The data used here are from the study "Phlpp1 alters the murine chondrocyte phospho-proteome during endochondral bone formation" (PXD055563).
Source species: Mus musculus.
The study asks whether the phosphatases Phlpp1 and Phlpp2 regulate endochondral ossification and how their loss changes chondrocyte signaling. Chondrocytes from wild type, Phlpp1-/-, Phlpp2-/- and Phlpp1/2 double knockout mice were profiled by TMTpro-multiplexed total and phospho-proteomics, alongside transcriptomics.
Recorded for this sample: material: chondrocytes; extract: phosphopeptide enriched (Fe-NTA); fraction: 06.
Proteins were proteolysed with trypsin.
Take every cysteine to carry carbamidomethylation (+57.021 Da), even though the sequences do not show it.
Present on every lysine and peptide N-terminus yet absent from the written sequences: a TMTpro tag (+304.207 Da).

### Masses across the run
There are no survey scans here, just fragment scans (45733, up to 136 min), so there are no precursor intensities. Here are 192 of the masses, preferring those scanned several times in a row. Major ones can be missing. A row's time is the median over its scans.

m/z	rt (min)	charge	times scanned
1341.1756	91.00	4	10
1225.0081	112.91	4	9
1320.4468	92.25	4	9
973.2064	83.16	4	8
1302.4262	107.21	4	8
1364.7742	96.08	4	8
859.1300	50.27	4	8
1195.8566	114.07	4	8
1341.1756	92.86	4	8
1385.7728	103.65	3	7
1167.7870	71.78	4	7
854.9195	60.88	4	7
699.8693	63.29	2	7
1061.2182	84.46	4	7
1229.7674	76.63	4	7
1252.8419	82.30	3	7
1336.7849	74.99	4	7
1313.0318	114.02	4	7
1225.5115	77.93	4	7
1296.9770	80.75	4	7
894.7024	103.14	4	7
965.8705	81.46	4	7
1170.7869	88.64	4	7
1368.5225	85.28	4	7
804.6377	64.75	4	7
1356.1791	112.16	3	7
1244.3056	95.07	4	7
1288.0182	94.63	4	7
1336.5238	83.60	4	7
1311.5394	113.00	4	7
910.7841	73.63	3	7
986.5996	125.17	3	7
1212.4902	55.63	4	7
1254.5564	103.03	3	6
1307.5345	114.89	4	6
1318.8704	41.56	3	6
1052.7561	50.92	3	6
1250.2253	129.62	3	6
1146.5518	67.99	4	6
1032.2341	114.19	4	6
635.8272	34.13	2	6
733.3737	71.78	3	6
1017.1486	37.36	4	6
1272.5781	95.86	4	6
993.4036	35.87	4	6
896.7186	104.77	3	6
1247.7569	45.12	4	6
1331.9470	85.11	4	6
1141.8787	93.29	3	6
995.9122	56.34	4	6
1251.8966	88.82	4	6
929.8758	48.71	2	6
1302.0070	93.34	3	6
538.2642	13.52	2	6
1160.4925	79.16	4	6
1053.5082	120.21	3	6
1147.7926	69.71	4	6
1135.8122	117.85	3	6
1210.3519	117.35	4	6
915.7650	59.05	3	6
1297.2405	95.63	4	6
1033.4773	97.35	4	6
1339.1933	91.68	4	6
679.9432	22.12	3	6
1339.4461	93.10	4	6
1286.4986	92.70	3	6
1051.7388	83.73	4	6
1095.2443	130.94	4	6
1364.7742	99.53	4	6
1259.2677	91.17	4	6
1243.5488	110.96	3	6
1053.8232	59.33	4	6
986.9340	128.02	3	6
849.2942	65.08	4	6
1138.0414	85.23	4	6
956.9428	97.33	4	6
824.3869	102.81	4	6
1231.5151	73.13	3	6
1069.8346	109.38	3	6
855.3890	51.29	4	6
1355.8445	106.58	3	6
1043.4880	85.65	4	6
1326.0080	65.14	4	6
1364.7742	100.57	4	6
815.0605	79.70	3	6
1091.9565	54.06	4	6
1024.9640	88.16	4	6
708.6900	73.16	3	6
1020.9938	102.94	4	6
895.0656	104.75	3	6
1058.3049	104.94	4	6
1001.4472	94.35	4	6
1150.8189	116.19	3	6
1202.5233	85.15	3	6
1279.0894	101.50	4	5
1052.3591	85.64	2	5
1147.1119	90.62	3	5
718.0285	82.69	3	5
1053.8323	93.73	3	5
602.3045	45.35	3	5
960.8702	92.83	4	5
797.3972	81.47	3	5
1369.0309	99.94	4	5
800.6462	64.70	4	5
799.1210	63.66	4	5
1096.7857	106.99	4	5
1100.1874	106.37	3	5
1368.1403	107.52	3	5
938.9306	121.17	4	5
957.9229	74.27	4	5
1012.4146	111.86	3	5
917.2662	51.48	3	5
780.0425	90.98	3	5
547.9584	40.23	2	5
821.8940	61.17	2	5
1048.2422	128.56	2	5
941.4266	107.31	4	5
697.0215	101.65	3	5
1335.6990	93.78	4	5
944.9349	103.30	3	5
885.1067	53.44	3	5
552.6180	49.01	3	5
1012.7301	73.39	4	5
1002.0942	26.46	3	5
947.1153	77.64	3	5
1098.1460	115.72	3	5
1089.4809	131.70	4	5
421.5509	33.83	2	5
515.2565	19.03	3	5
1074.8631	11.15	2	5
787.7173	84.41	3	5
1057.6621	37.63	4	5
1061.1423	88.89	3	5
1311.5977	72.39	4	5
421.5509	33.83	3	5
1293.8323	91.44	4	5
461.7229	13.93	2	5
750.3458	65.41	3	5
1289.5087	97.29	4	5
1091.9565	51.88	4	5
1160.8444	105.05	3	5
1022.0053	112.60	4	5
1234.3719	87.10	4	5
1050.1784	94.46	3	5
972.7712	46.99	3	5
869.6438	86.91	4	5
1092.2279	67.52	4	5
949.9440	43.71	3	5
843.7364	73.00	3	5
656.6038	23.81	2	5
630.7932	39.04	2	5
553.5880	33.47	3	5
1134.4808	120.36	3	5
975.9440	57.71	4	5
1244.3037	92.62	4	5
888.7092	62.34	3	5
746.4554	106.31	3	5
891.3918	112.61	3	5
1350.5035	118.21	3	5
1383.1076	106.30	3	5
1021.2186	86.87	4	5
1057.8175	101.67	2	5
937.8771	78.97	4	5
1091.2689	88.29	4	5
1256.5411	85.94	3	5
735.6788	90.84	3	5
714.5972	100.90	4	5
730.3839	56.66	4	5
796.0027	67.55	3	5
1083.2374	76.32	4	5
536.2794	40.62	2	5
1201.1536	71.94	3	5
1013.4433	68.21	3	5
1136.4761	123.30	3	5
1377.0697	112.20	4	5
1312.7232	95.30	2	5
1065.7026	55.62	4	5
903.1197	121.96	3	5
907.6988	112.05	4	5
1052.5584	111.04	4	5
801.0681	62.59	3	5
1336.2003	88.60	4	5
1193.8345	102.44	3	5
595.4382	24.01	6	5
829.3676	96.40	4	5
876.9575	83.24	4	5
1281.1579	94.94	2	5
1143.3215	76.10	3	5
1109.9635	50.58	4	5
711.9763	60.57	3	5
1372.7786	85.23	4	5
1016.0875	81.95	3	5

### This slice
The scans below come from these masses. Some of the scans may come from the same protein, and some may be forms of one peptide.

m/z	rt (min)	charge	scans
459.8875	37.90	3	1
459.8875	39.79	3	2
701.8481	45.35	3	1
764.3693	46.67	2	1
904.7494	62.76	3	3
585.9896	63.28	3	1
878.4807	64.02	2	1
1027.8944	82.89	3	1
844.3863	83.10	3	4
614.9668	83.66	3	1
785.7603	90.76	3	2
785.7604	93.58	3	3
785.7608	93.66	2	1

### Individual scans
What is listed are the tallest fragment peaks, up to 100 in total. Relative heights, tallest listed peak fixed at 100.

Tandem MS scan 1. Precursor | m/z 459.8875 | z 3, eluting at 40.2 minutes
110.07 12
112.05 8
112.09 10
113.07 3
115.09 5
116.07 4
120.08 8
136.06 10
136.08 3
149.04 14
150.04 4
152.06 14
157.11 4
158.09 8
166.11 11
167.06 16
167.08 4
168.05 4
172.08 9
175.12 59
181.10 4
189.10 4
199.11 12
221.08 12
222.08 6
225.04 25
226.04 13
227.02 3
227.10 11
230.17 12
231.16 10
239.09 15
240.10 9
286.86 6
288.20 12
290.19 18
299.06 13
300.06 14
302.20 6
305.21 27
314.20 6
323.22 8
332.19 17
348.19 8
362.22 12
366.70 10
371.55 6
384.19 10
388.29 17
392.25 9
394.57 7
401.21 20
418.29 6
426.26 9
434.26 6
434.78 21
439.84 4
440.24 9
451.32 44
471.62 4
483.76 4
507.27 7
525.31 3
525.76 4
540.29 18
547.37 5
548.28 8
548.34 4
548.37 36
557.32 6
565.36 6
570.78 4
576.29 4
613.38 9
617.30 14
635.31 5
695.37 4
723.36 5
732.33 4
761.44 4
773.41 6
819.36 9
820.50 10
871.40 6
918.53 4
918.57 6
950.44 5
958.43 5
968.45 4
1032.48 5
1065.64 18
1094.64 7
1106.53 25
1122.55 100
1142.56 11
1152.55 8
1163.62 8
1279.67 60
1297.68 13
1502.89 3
Peak annotations: 175.12 [y1+], 401.21 [y3+], 548.28 [y4+], 231.16 [b1++], 332.19 [b3++], 157.11 [y1-H2O+], 158.09 [y1-NH3+], 384.19 [y3-NH3+], 617.30 [y5-H3PO4+], 732.33 [y6-H3PO4+], 819.36 [y7-H3PO4+], 366.70 [b4-H3PO4++], 440.24 [b5-H3PO4++], 112.09 [immonium R-NH3], 120.08 [immonium F], 305.21 [whole tag]
Proposed peptides:
1) RSDS[+79.9663]FPER (fairly confident, 95%)
From: Negative elongation factor E (Nelfe, P19426)

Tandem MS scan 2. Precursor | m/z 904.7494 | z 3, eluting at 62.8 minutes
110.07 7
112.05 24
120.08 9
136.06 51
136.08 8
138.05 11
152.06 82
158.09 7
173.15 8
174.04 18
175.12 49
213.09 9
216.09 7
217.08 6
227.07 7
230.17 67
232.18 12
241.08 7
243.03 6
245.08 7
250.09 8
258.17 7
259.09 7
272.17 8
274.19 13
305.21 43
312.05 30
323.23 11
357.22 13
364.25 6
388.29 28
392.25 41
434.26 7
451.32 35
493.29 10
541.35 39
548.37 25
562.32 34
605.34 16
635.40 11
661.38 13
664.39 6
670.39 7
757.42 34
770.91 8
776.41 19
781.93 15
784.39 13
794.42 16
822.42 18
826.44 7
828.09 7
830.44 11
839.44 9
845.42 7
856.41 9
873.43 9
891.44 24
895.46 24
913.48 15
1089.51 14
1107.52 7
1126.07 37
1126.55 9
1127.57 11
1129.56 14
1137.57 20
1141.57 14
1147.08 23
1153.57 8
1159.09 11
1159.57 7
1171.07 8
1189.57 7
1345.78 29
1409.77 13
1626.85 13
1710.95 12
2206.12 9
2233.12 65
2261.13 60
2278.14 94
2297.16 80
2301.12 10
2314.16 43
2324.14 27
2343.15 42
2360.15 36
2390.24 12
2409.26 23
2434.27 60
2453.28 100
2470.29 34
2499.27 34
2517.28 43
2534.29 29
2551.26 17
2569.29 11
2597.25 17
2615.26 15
Peak annotations: 175.12 [y1+], 274.19 [y2+], 605.34 [y5+], 392.25 [b1+], 493.29 [b2+], 158.09 [y1-NH3+], 357.22 [y3-CH4SO+], 541.35 [y5-CH4SO+], 670.39 [y6-CH4SO+], 757.42 [y7-CH4SO+], 1409.77 [y10-H3PO4+], 562.32 [b3-H3PO4+], 661.38 [b4-H3PO4+], 776.41 [b5-H3PO4+], 891.44 [b6-H3PO4+], 1107.52 [b8-H3PO4+], 1626.85 [b10-H3PO4+], 364.25 [a1+], 305.21 [whole tag]
Proposed peptides:
1) STS[+79.9663]VDDTDKSS[+79.9663]SEAIM[+15.9949]VR (doubtful, 25%)
2) STS[+79.9663]VDDTDKSSS[+79.9663]EAIM[+15.9949]VR (doubtful, 25%)
3) STS[+79.9663]VDDTDKS[+79.9663]SSEAIM[+15.9949]VR (doubtful, 20%)
4) STSVDDT[+79.9663]DKSS[+79.9663]SEAIM[+15.9949]VR (doubtful, 5%)
From: Cordon-bleu protein-like 1 (Cobll1, Q3UMF0), if the peptide is right

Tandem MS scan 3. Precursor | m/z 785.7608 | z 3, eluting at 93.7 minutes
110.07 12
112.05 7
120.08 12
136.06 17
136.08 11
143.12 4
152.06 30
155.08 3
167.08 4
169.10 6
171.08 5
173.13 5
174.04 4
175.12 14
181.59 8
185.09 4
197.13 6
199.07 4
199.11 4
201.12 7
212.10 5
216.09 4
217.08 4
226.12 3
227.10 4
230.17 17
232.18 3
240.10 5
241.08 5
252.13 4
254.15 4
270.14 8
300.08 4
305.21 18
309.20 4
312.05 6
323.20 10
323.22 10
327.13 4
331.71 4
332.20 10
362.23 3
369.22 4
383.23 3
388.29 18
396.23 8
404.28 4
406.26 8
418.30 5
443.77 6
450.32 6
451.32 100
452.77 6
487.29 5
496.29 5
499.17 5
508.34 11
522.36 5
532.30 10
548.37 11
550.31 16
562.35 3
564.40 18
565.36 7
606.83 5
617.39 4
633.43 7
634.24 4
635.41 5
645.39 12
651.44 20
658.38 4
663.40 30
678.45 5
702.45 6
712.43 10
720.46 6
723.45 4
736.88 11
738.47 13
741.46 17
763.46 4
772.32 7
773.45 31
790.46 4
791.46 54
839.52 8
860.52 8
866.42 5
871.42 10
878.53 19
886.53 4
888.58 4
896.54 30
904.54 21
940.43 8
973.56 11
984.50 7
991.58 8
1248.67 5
Peak annotations: 451.32 [y1+], 564.40 [y2+], 651.44 [y3+], 738.47 [y4+], 839.52 [y5+], 896.54 [y6+], 406.26 [b1+], 550.31 [b3+], 663.40 [b4+], 791.46 [b5+], 904.54 [b6+], 991.58 [b7+], 633.43 [y3-H2O+], 720.46 [y4-H2O+], 878.53 [y6-H2O+], 532.30 [b3-H2O+], 645.39 [b4-H2O+], 773.45 [b5-H2O+], 886.53 [b6-H2O+], 973.56 [b7-H2O+], 1248.67 [b10-H3PO4+], 635.41 [a4+], 763.46 [a5+], 173.13 [SL-CO internal], 201.12 [SL internal], 305.21 [whole tag]
Proposed peptides:
1) TGSLQLSSTS[+79.9663]IGTSSLK (doubtful, 35%)
2) TGSLQLSS[+79.9663]TSIGTSSLK (doubtful, 30%)
3) TGSLQLSST[+79.9663]SIGTSSLK (doubtful, 30%)
From: Cordon-bleu protein-like 1 (Cobll1, Q3UMF0)

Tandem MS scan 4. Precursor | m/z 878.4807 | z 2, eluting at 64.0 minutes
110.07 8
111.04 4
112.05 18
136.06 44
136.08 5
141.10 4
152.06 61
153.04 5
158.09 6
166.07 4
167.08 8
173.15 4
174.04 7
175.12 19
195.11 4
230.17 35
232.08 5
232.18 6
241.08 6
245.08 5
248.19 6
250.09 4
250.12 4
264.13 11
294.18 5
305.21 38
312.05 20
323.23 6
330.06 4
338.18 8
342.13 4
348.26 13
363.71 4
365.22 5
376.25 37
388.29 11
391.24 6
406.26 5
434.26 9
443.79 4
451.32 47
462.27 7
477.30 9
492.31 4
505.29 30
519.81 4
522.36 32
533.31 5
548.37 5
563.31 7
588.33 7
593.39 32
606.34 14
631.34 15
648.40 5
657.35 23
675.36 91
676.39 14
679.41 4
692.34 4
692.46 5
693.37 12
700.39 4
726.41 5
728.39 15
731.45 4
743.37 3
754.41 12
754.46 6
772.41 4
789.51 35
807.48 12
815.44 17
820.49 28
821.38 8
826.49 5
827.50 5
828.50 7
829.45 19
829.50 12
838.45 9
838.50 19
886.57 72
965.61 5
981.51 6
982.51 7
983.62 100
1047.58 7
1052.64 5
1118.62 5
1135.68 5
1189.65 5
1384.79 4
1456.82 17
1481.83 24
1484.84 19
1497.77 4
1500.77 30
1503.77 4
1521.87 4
Peak annotations: 451.32 [y1+], 522.36 [y2+], 593.39 [y3+], 692.46 [y4+], 789.51 [y5+], 886.57 [y6+], 443.79 [y6++], 983.62 [y7+], 492.31 [y7++], 376.25 [b1+], 505.29 [b2+], 606.34 [b3+], 1052.64 [y8-H3PO4+], 588.33 [b3-H2O+], 675.36 [b4-H3PO4+], 772.41 [b5-H3PO4+], 348.26 [a1+], 477.30 [a2+], 829.50 [parent-H3PO4++], 294.18 [PPV internal], 365.22 [PPVA internal], 462.27 [PPPVA internal], 533.31 [PPPVAA internal], 305.21 [whole tag]
Proposed peptides:
1) AETS[+79.9663]PPPVAAK (confident, 99%)
From: Cordon-bleu protein-like 1 (Cobll1, Q3UMF0)

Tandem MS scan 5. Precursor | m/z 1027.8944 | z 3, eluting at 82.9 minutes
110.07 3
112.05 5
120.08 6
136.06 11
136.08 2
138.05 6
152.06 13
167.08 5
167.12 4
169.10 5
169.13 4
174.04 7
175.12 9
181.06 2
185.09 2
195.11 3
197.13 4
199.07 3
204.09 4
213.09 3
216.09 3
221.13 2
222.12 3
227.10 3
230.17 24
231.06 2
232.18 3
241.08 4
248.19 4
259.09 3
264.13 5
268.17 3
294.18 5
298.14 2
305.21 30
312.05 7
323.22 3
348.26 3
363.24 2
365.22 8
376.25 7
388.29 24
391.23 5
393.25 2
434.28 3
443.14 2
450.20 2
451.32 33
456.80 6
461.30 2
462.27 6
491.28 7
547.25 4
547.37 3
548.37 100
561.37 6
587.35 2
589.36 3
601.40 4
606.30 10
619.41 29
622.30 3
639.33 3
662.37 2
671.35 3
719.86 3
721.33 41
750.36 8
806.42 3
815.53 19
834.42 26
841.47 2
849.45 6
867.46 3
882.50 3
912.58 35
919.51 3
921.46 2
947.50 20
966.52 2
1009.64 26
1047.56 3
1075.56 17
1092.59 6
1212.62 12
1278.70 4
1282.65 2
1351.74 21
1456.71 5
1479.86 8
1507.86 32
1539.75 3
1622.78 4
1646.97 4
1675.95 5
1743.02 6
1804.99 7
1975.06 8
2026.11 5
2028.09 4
Peak annotations: 451.32 [y1+], 548.37 [y2+], 619.41 [y3+], 815.53 [y5+], 912.58 [y6+], 456.80 [y6++], 1009.64 [y7+], 376.25 [b1+], 491.28 [b2+], 606.30 [b3+], 721.33 [b4+], 834.42 [b5+], 947.50 [b6+], 1075.56 [b7+], 1507.86 [b8+], 1675.95 [b10+], 1804.99 [b11+], 601.40 [y3-H2O+], 1975.06 [b13-H3PO4+], 348.26 [a1+], 806.42 [a5+], 919.51 [a6+], 1047.56 [a7+], 1479.86 [a8+], 167.12 [PP-CO internal], 169.10 [PA internal], 169.13 [PV-CO internal], 195.11 [PP internal], 197.13 [PV internal], 231.06 [DD internal], 268.17 [PVA internal], 294.18 [PPV internal], 298.14 [PAE internal], 365.22 [PPVA internal], 391.23 [PPPV internal], 462.27 [PPPVA internal], 561.37 [QK internal], 305.21 [whole tag]
Proposed peptides:
1) ADDDIIQKPAETS[+79.9663]PPPVAPK (fairly confident, 90%)
2) ADDDIIQKPAET[+79.9663]SPPPVAPK (doubtful, 10%)
From: Cordon-bleu protein-like 1 (Cobll1, Q3UMF0)

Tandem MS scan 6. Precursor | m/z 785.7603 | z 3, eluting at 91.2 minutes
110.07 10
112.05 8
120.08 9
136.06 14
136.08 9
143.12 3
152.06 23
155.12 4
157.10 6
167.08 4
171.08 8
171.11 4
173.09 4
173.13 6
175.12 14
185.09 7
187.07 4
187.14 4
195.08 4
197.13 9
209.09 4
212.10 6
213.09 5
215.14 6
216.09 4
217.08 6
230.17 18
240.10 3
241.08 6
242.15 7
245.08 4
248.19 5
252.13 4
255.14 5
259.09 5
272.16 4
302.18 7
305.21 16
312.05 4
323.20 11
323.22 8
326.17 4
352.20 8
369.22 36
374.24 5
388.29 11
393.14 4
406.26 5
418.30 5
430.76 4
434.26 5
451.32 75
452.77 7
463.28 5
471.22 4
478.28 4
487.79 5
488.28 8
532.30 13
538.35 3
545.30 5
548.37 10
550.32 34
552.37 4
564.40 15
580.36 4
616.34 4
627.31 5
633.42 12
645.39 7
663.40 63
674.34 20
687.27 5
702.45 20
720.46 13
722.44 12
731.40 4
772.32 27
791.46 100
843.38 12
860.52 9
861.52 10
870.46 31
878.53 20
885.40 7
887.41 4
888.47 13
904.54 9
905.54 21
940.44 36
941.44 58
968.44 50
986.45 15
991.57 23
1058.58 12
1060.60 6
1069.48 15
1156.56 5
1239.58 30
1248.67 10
Peak annotations: 451.32 [y1+], 564.40 [y2+], 731.40 [y3+], 545.30 [y7++], 406.26 [b1+], 463.28 [b2+], 550.32 [b3+], 663.40 [b4+], 791.46 [b5+], 904.54 [b6+], 991.57 [b7+], 633.42 [y3-H3PO4+], 720.46 [y4-H3PO4+], 878.53 [y6-H3PO4+], 674.34 [y10-NH3++], 532.30 [b3-H2O+], 645.39 [b4-H2O+], 1060.60 [b8-H2O+], 1248.67 [b10-H2O+], 272.16 [IGT internal], 305.21 [whole tag]
Proposed peptides:
1) TGSLQLSSTSIGTSS[+79.9663]LK (fairly confident, 95%)
From: Cordon-bleu protein-like 1 (Cobll1, Q3UMF0)

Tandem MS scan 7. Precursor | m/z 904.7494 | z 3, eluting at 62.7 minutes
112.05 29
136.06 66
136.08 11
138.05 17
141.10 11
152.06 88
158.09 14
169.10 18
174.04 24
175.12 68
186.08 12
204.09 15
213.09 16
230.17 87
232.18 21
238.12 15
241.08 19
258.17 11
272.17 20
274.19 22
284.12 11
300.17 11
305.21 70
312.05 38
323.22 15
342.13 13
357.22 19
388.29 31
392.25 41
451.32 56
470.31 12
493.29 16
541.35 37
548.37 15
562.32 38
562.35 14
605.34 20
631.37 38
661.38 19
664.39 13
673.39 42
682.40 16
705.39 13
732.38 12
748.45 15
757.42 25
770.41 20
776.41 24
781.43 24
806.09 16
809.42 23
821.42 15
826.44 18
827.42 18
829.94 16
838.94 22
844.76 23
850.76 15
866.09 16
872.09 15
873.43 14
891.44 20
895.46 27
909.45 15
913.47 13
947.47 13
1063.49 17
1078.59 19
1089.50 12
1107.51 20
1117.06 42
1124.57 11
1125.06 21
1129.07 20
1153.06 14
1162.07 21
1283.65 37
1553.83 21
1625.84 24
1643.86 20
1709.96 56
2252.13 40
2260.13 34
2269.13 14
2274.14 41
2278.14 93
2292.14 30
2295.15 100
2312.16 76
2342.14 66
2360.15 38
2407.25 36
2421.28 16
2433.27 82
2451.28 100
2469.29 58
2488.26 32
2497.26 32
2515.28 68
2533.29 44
Peak annotations: 175.12 [y1+], 274.19 [y2+], 605.34 [y5+], 821.42 [y7+], 392.25 [b1+], 493.29 [b2+], 158.09 [y1-NH3+], 357.22 [y3-CH4SO+], 470.31 [y4-CH4SO+], 541.35 [y5-CH4SO+], 757.42 [y7-CH4SO+], 705.39 [y10-H3PO4++], 1625.84 [y12-H3PO4+], 562.32 [b3-H3PO4+], 661.38 [b4-H3PO4+], 776.41 [b5-H3PO4+], 891.44 [b6-H3PO4+], 1107.51 [b8-H3PO4+], 770.41 [b9-H3PO4++], 872.09 [parent-H3PO4+++], 305.21 [whole tag]
Proposed peptides:
1) STS[+79.9663]VDDTDKSS[+79.9663]SEAIM[+15.9949]VR (tentative, 50%)
2) STS[+79.9663]VDDTDKS[+79.9663]SSEAIM[+15.9949]VR (doubtful, 35%)
From: Cordon-bleu protein-like 1 (Cobll1, Q3UMF0)

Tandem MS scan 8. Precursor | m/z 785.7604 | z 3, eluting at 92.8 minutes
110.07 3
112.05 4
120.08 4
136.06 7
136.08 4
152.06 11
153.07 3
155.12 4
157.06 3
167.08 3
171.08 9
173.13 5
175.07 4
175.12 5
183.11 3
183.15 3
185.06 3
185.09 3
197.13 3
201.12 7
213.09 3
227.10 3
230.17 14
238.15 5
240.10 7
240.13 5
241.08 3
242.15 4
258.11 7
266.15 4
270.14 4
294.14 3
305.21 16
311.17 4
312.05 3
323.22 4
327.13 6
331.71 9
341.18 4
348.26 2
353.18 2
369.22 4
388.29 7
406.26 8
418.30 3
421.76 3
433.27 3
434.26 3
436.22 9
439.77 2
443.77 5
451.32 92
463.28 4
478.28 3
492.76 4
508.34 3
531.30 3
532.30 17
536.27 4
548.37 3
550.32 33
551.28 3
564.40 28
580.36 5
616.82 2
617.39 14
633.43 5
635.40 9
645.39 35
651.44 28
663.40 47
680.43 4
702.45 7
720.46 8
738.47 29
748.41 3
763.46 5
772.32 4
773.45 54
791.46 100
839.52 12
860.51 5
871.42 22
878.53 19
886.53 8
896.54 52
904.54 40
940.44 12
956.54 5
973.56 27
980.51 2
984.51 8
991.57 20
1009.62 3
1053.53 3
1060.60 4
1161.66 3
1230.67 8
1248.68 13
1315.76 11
Same precursor as scan 6, but 2 min later. A modification may sit on another residue here, which would move the fragments between the two sites. Shared peaks include scan 6's b1+, b2+, y1+ and y2+.
Peak annotations: 451.32 [y1+], 564.40 [y2+], 651.44 [y3+], 738.47 [y4+], 839.52 [y5+], 896.54 [y6+], 1009.62 [y7+], 406.26 [b1+], 463.28 [b2+], 871.42 [b5+], 984.51 [b6+], 633.43 [y3-H2O+], 720.46 [y4-H2O+], 878.53 [y6-H2O+], 439.77 [y6-H2O++], 532.30 [b3-H3PO4+], 645.39 [b4-H3PO4+], 773.45 [b5-H3PO4+], 886.53 [b6-H3PO4+], 973.56 [b7-H3PO4+], 1053.53 [b7-H2O+], 1060.60 [b8-H3PO4+], 1248.68 [b10-H3PO4+], 157.06 [SS-H2O internal], 173.13 [LS-CO internal], 175.07 [SS internal], 183.11 [LS-H2O internal], 201.12 [LS internal], 242.15 [LQ internal], 305.21 [whole tag]
Proposed peptides:
1) TGS[+79.9663]LQLSSTSIGTSSLK (leaning, 80%)
2) TGSLQLSS[+79.9663]TSIGTSSLK (doubtful, 5%)
From: Cordon-bleu protein-like 1 (Cobll1, Q3UMF0)

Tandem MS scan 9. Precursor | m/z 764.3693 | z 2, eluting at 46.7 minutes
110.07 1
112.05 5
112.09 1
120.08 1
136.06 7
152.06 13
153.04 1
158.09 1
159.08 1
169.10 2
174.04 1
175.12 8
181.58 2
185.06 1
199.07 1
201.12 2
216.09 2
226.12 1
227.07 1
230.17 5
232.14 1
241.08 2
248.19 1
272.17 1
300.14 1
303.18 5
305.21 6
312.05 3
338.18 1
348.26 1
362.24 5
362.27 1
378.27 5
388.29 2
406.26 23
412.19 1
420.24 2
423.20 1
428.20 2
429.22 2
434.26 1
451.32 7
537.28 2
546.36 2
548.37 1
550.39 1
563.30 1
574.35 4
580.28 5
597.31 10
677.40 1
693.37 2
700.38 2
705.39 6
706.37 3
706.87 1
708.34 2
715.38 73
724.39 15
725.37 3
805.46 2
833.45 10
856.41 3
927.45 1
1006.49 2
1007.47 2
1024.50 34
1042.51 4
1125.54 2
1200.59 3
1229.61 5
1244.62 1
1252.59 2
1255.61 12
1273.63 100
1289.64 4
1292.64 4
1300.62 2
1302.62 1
Peak annotations: 175.12 [y1+], 232.14 [y2+], 303.18 [y3+], 406.26 [b1+], 574.35 [b3+], 705.39 [b4+], 833.45 [b5+], 158.09 [y1-NH3+], 429.22 [y5-H3PO4+], 597.31 [y7-H3PO4+], 725.37 [y8-H3PO4+], 856.41 [y9-H3PO4+], 927.45 [y10-H3PO4+], 1024.50 [y11-H3PO4+], 378.27 [a1+], 546.36 [a3+], 677.40 [a4+], 805.46 [a5+], 715.38 [parent-H3PO4++], 169.10 [PA internal], 226.12 [QP internal], 300.14 [PAM internal], 428.20 [PAMQ internal], 112.09 [immonium R-NH3], 305.21 [whole tag]
Proposed peptides:
1) TPAMQPAGS[+79.9663]AGR (confident, 99%)
From: a variant or close relative of Cordon-bleu protein-like 1 (Cobll1, Q3UMF0)

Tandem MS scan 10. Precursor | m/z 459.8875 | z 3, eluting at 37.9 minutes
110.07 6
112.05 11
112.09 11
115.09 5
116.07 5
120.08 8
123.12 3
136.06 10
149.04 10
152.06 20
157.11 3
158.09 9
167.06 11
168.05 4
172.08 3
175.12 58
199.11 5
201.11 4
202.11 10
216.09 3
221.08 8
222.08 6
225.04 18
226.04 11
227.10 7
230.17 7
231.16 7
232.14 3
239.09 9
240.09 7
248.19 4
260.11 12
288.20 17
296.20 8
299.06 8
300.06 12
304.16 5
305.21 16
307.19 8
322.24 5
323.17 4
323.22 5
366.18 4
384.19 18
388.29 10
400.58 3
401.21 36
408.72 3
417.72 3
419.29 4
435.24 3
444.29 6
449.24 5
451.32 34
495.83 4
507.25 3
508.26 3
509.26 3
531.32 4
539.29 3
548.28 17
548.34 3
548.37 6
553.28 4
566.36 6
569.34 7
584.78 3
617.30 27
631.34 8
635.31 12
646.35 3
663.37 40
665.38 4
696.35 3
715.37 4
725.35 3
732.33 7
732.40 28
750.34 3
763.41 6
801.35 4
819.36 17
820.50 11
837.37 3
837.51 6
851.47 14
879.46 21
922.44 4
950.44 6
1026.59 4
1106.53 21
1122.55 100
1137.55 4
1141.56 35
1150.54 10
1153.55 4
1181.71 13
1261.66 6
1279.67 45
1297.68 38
The same precursor as scan 1, but 2 min earlier. The peaks in common include scan 1's b1++, y1+, y3+ and y4+.
Peak annotations: 175.12 [y1+], 304.16 [y2+], 401.21 [y3+], 201.11 [y3++], 548.28 [y4+], 231.16 [b1++], 663.37 [b3+], 157.11 [y1-H2O+], 158.09 [y1-NH3+], 384.19 [y3-NH3+], 617.30 [y5-H3PO4+], 732.33 [y6-H3PO4+], 819.36 [y7-H3PO4+], 531.32 [b2-NH3+], 646.35 [b3-NH3+], 732.40 [b4-H3PO4+], 879.46 [b5-H3PO4+], 553.28 [b7-H3PO4++], 112.09 [immonium R-NH3], 120.08 [immonium F], 305.21 [whole tag]
Proposed peptides:
1) RSDS[+79.9663]FPER (confident, 99%)
From: Negative elongation factor E (Nelfe, P19426)

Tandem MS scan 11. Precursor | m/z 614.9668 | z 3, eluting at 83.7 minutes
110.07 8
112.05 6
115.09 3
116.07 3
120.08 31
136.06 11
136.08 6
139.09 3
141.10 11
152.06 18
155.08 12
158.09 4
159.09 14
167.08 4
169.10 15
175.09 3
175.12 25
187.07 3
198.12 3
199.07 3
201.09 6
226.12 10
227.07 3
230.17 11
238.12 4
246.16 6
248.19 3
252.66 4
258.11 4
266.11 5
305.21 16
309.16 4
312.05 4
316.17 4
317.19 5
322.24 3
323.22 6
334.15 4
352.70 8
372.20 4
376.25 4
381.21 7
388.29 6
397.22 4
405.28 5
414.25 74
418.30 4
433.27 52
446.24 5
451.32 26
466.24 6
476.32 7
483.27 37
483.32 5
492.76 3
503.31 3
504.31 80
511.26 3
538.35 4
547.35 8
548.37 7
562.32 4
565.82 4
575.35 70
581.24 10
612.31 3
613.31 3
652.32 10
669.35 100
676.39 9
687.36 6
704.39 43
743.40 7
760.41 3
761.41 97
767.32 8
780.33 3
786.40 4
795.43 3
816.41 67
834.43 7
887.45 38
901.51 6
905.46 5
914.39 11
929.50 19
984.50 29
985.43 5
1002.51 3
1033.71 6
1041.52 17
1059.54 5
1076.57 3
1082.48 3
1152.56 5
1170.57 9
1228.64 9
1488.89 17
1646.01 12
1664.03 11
Peak annotations: 175.12 [y1+], 246.16 [y2+], 317.19 [y3+], 414.25 [y4+], 581.24 [y5+], 767.32 [y6+], 914.39 [y7+], 985.43 [y8+], 1082.48 [y9+], 433.27 [b1+], 504.31 [b2+], 575.35 [b3+], 704.39 [b4+], 761.41 [b5+], 929.50 [b7+], 1076.57 [b8+], 158.09 [y1-NH3+], 397.22 [y4-NH3+], 483.27 [y5-H3PO4+], 669.35 [y6-H3PO4+], 816.41 [y7-H3PO4+], 887.45 [y8-H3PO4+], 984.50 [y9-H3PO4+], 492.76 [y9-H3PO4++], 1041.52 [y10-H3PO4+], 1170.57 [y11-H3PO4+], 687.36 [b4-NH3+], 743.40 [b5-H2O+], 1059.54 [b8-NH3+], 405.28 [a1+], 476.32 [a2+], 547.35 [a3+], 676.39 [a4+], 901.51 [a7+], 141.10 [PA-CO internal], 155.08 [GP internal], 169.10 [PA internal], 187.07 [EG internal], 201.09 [AE internal], 226.12 [GPA internal], 258.11 [AEG internal], 316.17 [PAF internal], 334.15 [FW internal], 120.08 [immonium F], 159.09 [immonium W], 305.21 [whole tag]
Proposed peptides:
1) QAAEGPAFWS[+79.9663]PAAR (confident, 99%)
From: Protein TMED8 (Tmed8, Q3UHI4)

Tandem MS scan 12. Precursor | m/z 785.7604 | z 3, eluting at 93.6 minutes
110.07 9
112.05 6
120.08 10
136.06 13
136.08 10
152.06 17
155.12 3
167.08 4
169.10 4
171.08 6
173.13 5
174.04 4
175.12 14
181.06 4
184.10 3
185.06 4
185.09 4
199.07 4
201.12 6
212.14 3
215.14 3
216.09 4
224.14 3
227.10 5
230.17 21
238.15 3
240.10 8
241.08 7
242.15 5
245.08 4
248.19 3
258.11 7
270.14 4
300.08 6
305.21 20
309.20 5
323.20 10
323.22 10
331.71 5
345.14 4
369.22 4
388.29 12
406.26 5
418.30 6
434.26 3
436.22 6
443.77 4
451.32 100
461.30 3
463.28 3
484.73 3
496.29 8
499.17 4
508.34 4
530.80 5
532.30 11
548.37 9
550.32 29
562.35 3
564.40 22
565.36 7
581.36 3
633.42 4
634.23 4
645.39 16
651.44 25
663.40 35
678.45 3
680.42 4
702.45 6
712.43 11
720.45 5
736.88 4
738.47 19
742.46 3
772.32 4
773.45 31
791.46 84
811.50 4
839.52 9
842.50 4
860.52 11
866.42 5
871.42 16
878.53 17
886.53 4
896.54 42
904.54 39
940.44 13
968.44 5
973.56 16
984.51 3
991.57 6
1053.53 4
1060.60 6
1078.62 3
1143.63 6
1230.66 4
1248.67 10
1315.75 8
Same precursor as scan 6, but 2 min later. A modification may sit on another residue here, which would move the fragments between the two sites. Recurring here: that scan's b2+, b3+, b4+, b5+, b6+, b7+, y1+ and y2+.
Peak annotations: 451.32 [y1+], 564.40 [y2+], 651.44 [y3+], 738.47 [y4+], 839.52 [y5+], 896.54 [y6+], 406.26 [b1+], 463.28 [b2+], 550.32 [b3+], 663.40 [b4+], 791.46 [b5+], 904.54 [b6+], 991.57 [b7+], 633.42 [y3-H2O+], 720.45 [y4-H2O+], 878.53 [y6-H2O+], 532.30 [b3-H2O+], 645.39 [b4-H2O+], 773.45 [b5-H2O+], 886.53 [b6-H2O+], 973.56 [b7-H2O+], 1060.60 [b8-H3PO4+], 1248.67 [b10-H3PO4+], 173.13 [SL-CO internal], 201.12 [SL internal], 242.15 [LQ internal], 305.21 [whole tag]
Proposed peptides:
1) TGSLQLSS[+79.9663]TSIGTSSLK (tentative, 55%)
2) TGSLQLSSTS[+79.9663]IGTSSLK (doubtful, 25%)
3) TGSLQLSST[+79.9663]SIGTSSLK (doubtful, 15%)
From: Cordon-bleu protein-like 1 (Cobll1, Q3UMF0)

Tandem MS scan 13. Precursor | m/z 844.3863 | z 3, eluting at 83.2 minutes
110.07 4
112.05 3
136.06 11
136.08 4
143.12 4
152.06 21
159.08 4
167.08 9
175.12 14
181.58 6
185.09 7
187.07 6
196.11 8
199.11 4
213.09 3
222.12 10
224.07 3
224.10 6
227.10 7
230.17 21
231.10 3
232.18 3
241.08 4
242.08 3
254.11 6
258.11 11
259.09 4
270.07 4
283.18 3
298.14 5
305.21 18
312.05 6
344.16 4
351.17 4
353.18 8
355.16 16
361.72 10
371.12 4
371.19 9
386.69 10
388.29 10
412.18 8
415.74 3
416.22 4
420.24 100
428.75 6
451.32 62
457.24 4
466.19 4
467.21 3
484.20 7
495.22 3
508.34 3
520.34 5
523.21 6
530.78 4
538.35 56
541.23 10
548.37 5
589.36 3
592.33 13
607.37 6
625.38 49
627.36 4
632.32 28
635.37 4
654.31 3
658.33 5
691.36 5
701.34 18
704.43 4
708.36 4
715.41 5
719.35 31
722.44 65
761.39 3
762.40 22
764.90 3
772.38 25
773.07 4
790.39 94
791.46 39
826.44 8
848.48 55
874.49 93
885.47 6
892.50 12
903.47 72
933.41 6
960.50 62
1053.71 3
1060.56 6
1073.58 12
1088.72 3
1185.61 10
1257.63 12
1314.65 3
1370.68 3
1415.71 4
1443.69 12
Peak annotations: 451.32 [y1+], 538.35 [y2+], 625.38 [y3+], 722.44 [y4+], 361.72 [y4++], 420.24 [b1+], 632.32 [b3+], 719.35 [b4+], 790.39 [b5+], 903.47 [b6+], 960.50 [b7+], 1073.58 [b8+], 520.34 [y2-H2O+], 607.37 [y3-H2O+], 704.43 [y4-H2O+], 791.46 [y5-H3PO4+], 892.50 [y6-H3PO4+], 701.34 [b4-H2O+], 772.38 [b5-H2O+], 885.47 [b6-H2O+], 1257.63 [b10-H3PO4+], 1314.65 [b11-H3PO4+], 1443.69 [b12-H3PO4+], 691.36 [a4+], 762.40 [a5+], 159.08 [SA internal], 167.08 [PS-H2O internal], 185.09 [PS internal], 187.07 [GE internal], 213.09 [PD internal], 231.10 [ET internal], 305.21 [whole tag]
Proposed peptides:
1) DPDSALGIS[+79.9663]DGETS[+79.9663]PSSK (confident, 98%)
From: Cordon-bleu protein-like 1 (Cobll1, Q3UMF0)

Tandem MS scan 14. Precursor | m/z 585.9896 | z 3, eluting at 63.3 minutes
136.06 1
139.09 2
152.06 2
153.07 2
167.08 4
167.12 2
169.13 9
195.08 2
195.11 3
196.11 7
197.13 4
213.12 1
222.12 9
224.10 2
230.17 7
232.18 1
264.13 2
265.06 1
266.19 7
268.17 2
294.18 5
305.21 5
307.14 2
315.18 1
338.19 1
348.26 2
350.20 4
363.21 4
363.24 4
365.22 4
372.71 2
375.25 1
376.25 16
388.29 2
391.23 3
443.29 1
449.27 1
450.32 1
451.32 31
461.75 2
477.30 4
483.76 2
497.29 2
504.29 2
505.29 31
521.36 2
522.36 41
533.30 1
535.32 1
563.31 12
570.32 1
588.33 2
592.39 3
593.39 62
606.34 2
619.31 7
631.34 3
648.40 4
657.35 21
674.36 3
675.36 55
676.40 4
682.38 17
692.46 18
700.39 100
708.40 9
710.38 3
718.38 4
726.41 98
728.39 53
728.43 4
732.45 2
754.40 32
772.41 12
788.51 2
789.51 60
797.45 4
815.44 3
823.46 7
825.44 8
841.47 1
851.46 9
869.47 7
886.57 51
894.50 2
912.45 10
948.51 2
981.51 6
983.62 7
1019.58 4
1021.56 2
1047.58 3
The same neutral mass as scan 4, at another charge. Recurring here: that scan's b3+, y1+, y2+, y3+, y4+, y5+, y6+ and y7+.
Peak annotations: 451.32 [y1+], 522.36 [y2+], 593.39 [y3+], 692.46 [y4+], 789.51 [y5+], 886.57 [y6+], 983.62 [y7+], 376.25 [b1+], 505.29 [b2+], 606.34 [b3+], 588.33 [b3-H2O+], 675.36 [b4-H3PO4+], 772.41 [b5-H3PO4+], 869.47 [b6-H3PO4+], 348.26 [a1+], 477.30 [a2+], 167.12 [PP-CO internal], 169.13 [PV-CO internal], 195.11 [PP internal], 197.13 [PV internal], 265.06 [S[+79.9663]P internal], 268.17 [PVA internal], 294.18 [PPV internal], 365.22 [PPVA internal], 391.23 [PPPV internal], 305.21 [whole tag]
Proposed peptides:
1) AETS[+79.9663]PPPVAAK (confident, 98%)
From: Cordon-bleu protein-like 1 (Cobll1, Q3UMF0)

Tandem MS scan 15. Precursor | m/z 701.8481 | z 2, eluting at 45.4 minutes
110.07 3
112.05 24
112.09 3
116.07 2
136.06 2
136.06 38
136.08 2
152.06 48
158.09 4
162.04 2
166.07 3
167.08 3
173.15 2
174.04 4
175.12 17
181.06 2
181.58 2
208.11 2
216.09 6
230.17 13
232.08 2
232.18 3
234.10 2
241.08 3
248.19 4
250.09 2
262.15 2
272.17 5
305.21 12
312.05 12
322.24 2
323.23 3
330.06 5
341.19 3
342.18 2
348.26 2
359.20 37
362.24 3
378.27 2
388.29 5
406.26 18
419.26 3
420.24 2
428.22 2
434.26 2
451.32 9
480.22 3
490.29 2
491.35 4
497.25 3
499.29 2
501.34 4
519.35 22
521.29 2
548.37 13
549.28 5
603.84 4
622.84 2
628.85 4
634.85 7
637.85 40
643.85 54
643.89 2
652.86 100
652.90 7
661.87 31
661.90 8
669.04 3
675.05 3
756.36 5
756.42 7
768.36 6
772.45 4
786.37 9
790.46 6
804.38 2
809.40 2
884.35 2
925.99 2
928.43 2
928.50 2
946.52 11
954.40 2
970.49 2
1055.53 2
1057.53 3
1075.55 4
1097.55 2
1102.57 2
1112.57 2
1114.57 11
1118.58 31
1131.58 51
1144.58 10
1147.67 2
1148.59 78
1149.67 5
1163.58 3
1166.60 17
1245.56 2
Peak annotations: 175.12 [y1+], 262.15 [y2+], 359.20 [y3+], 884.35 [y8+], 406.26 [b1+], 519.35 [b2+], 790.46 [b5+], 158.09 [y1-NH3+], 341.19 [y3-H2O+], 342.18 [y3-NH3+], 428.22 [y4-H3PO4+], 786.37 [y8-H3PO4+], 501.34 [b2-H2O+], 772.45 [b5-H2O+], 946.52 [b7-H3PO4+], 378.27 [a1+], 491.35 [a2+], 652.86 [parent-H3PO4++], 112.09 [immonium R-NH3], 305.21 [whole tag]
Proposed peptides:
1) TLPSSSS[+79.9663]PSR (fairly confident, 95%)
From: AN1-type zinc finger protein 2B (Zfand2b, Q91X58)

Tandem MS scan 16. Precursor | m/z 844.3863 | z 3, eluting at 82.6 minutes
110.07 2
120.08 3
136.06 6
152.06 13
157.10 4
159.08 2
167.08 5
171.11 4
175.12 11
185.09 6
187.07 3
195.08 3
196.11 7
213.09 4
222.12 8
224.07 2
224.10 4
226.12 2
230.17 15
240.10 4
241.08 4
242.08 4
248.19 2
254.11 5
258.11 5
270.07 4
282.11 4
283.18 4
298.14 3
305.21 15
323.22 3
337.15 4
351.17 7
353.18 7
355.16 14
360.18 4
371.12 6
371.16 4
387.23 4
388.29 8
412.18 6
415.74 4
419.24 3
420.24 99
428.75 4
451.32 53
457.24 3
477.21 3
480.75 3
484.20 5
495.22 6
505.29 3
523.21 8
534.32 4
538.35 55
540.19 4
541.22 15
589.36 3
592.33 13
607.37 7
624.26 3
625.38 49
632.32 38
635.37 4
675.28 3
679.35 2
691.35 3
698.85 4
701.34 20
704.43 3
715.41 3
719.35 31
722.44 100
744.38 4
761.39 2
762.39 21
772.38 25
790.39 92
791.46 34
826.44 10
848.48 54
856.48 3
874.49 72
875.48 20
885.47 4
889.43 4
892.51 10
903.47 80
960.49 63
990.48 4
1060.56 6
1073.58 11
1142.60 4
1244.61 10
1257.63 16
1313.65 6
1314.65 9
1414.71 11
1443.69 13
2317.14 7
Same precursor as scan 13. The peaks in common include scan 13's b5+, b6+, b7+, b8+, y1+, y2+, y3+ and y4+.
Peak annotations: 451.32 [y1+], 538.35 [y2+], 625.38 [y3+], 722.44 [y4+], 889.43 [y5+], 990.48 [y6+], 420.24 [b1+], 632.32 [b3+], 719.35 [b4+], 790.39 [b5+], 903.47 [b6+], 960.49 [b7+], 1073.58 [b8+], 607.37 [y3-H2O+], 704.43 [y4-H2O+], 791.46 [y5-H3PO4+], 892.51 [y6-H3PO4+], 701.34 [b4-H2O+], 772.38 [b5-H2O+], 885.47 [b6-H2O+], 1142.60 [b9-H3PO4+], 1257.63 [b10-H3PO4+], 1314.65 [b11-H3PO4+], 1443.69 [b12-H3PO4+], 691.35 [a4+], 762.39 [a5+], 157.10 [PS-CO internal], 159.08 [SA internal], 167.08 [PS-H2O internal], 171.11 [LG internal], 185.09 [PS internal], 187.07 [GE internal], 213.09 [PD internal], 371.16 [PDSA internal], 305.21 [whole tag]
Proposed peptides:
1) DPDSALGIS[+79.9663]DGETS[+79.9663]PSSK (confident, 99%)
From: Cordon-bleu protein-like 1 (Cobll1, Q3UMF0)

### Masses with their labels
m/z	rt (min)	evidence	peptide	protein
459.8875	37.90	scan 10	RSDS[+79.9663]FPER	Nelfe
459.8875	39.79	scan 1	RSDS[+79.9663]FPER	Nelfe
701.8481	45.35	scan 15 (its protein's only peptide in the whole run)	TLPSSSS[+79.9663]PSR	Zfand2b (rests on one peptide)
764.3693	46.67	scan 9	TPAMQPAGS[+79.9663]AGR	a variant or close relative of Cobll1
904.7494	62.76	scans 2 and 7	STS[+79.9663]VDDTDKSS[+79.9663]SEAIM[+15.9949]VR (site uncertain)	Cobll1
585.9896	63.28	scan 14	AETS[+79.9663]PPPVAAK	Cobll1
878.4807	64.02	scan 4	AETS[+79.9663]PPPVAAK	Cobll1
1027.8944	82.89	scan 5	ADDDIIQKPAETS[+79.9663]PPPVAPK (site uncertain)	Cobll1
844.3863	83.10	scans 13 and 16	DPDSALGIS[+79.9663]DGETS[+79.9663]PSSK	Cobll1
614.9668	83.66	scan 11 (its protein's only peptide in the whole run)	QAAEGPAFWS[+79.9663]PAAR	Tmed8 (rests on one peptide)
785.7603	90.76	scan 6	TGSLQLSSTSIGTSS[+79.9663]LK	Cobll1
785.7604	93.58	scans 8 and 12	TGS[+79.9663]LQLSSTSIGTSSLK (site uncertain)	Cobll1
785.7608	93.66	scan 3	TGSLQLSSTS[+79.9663]IGTSSLK (site uncertain)	Cobll1

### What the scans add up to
- Scans 3, 4, 5, 6, 7, 8, 9, 12, 13, 14 and 16: 6 peptides of Cordon-bleu protein-like 1 (Cobll1, Q3UMF0) or of its close relatives. Scan 2 may belong here too.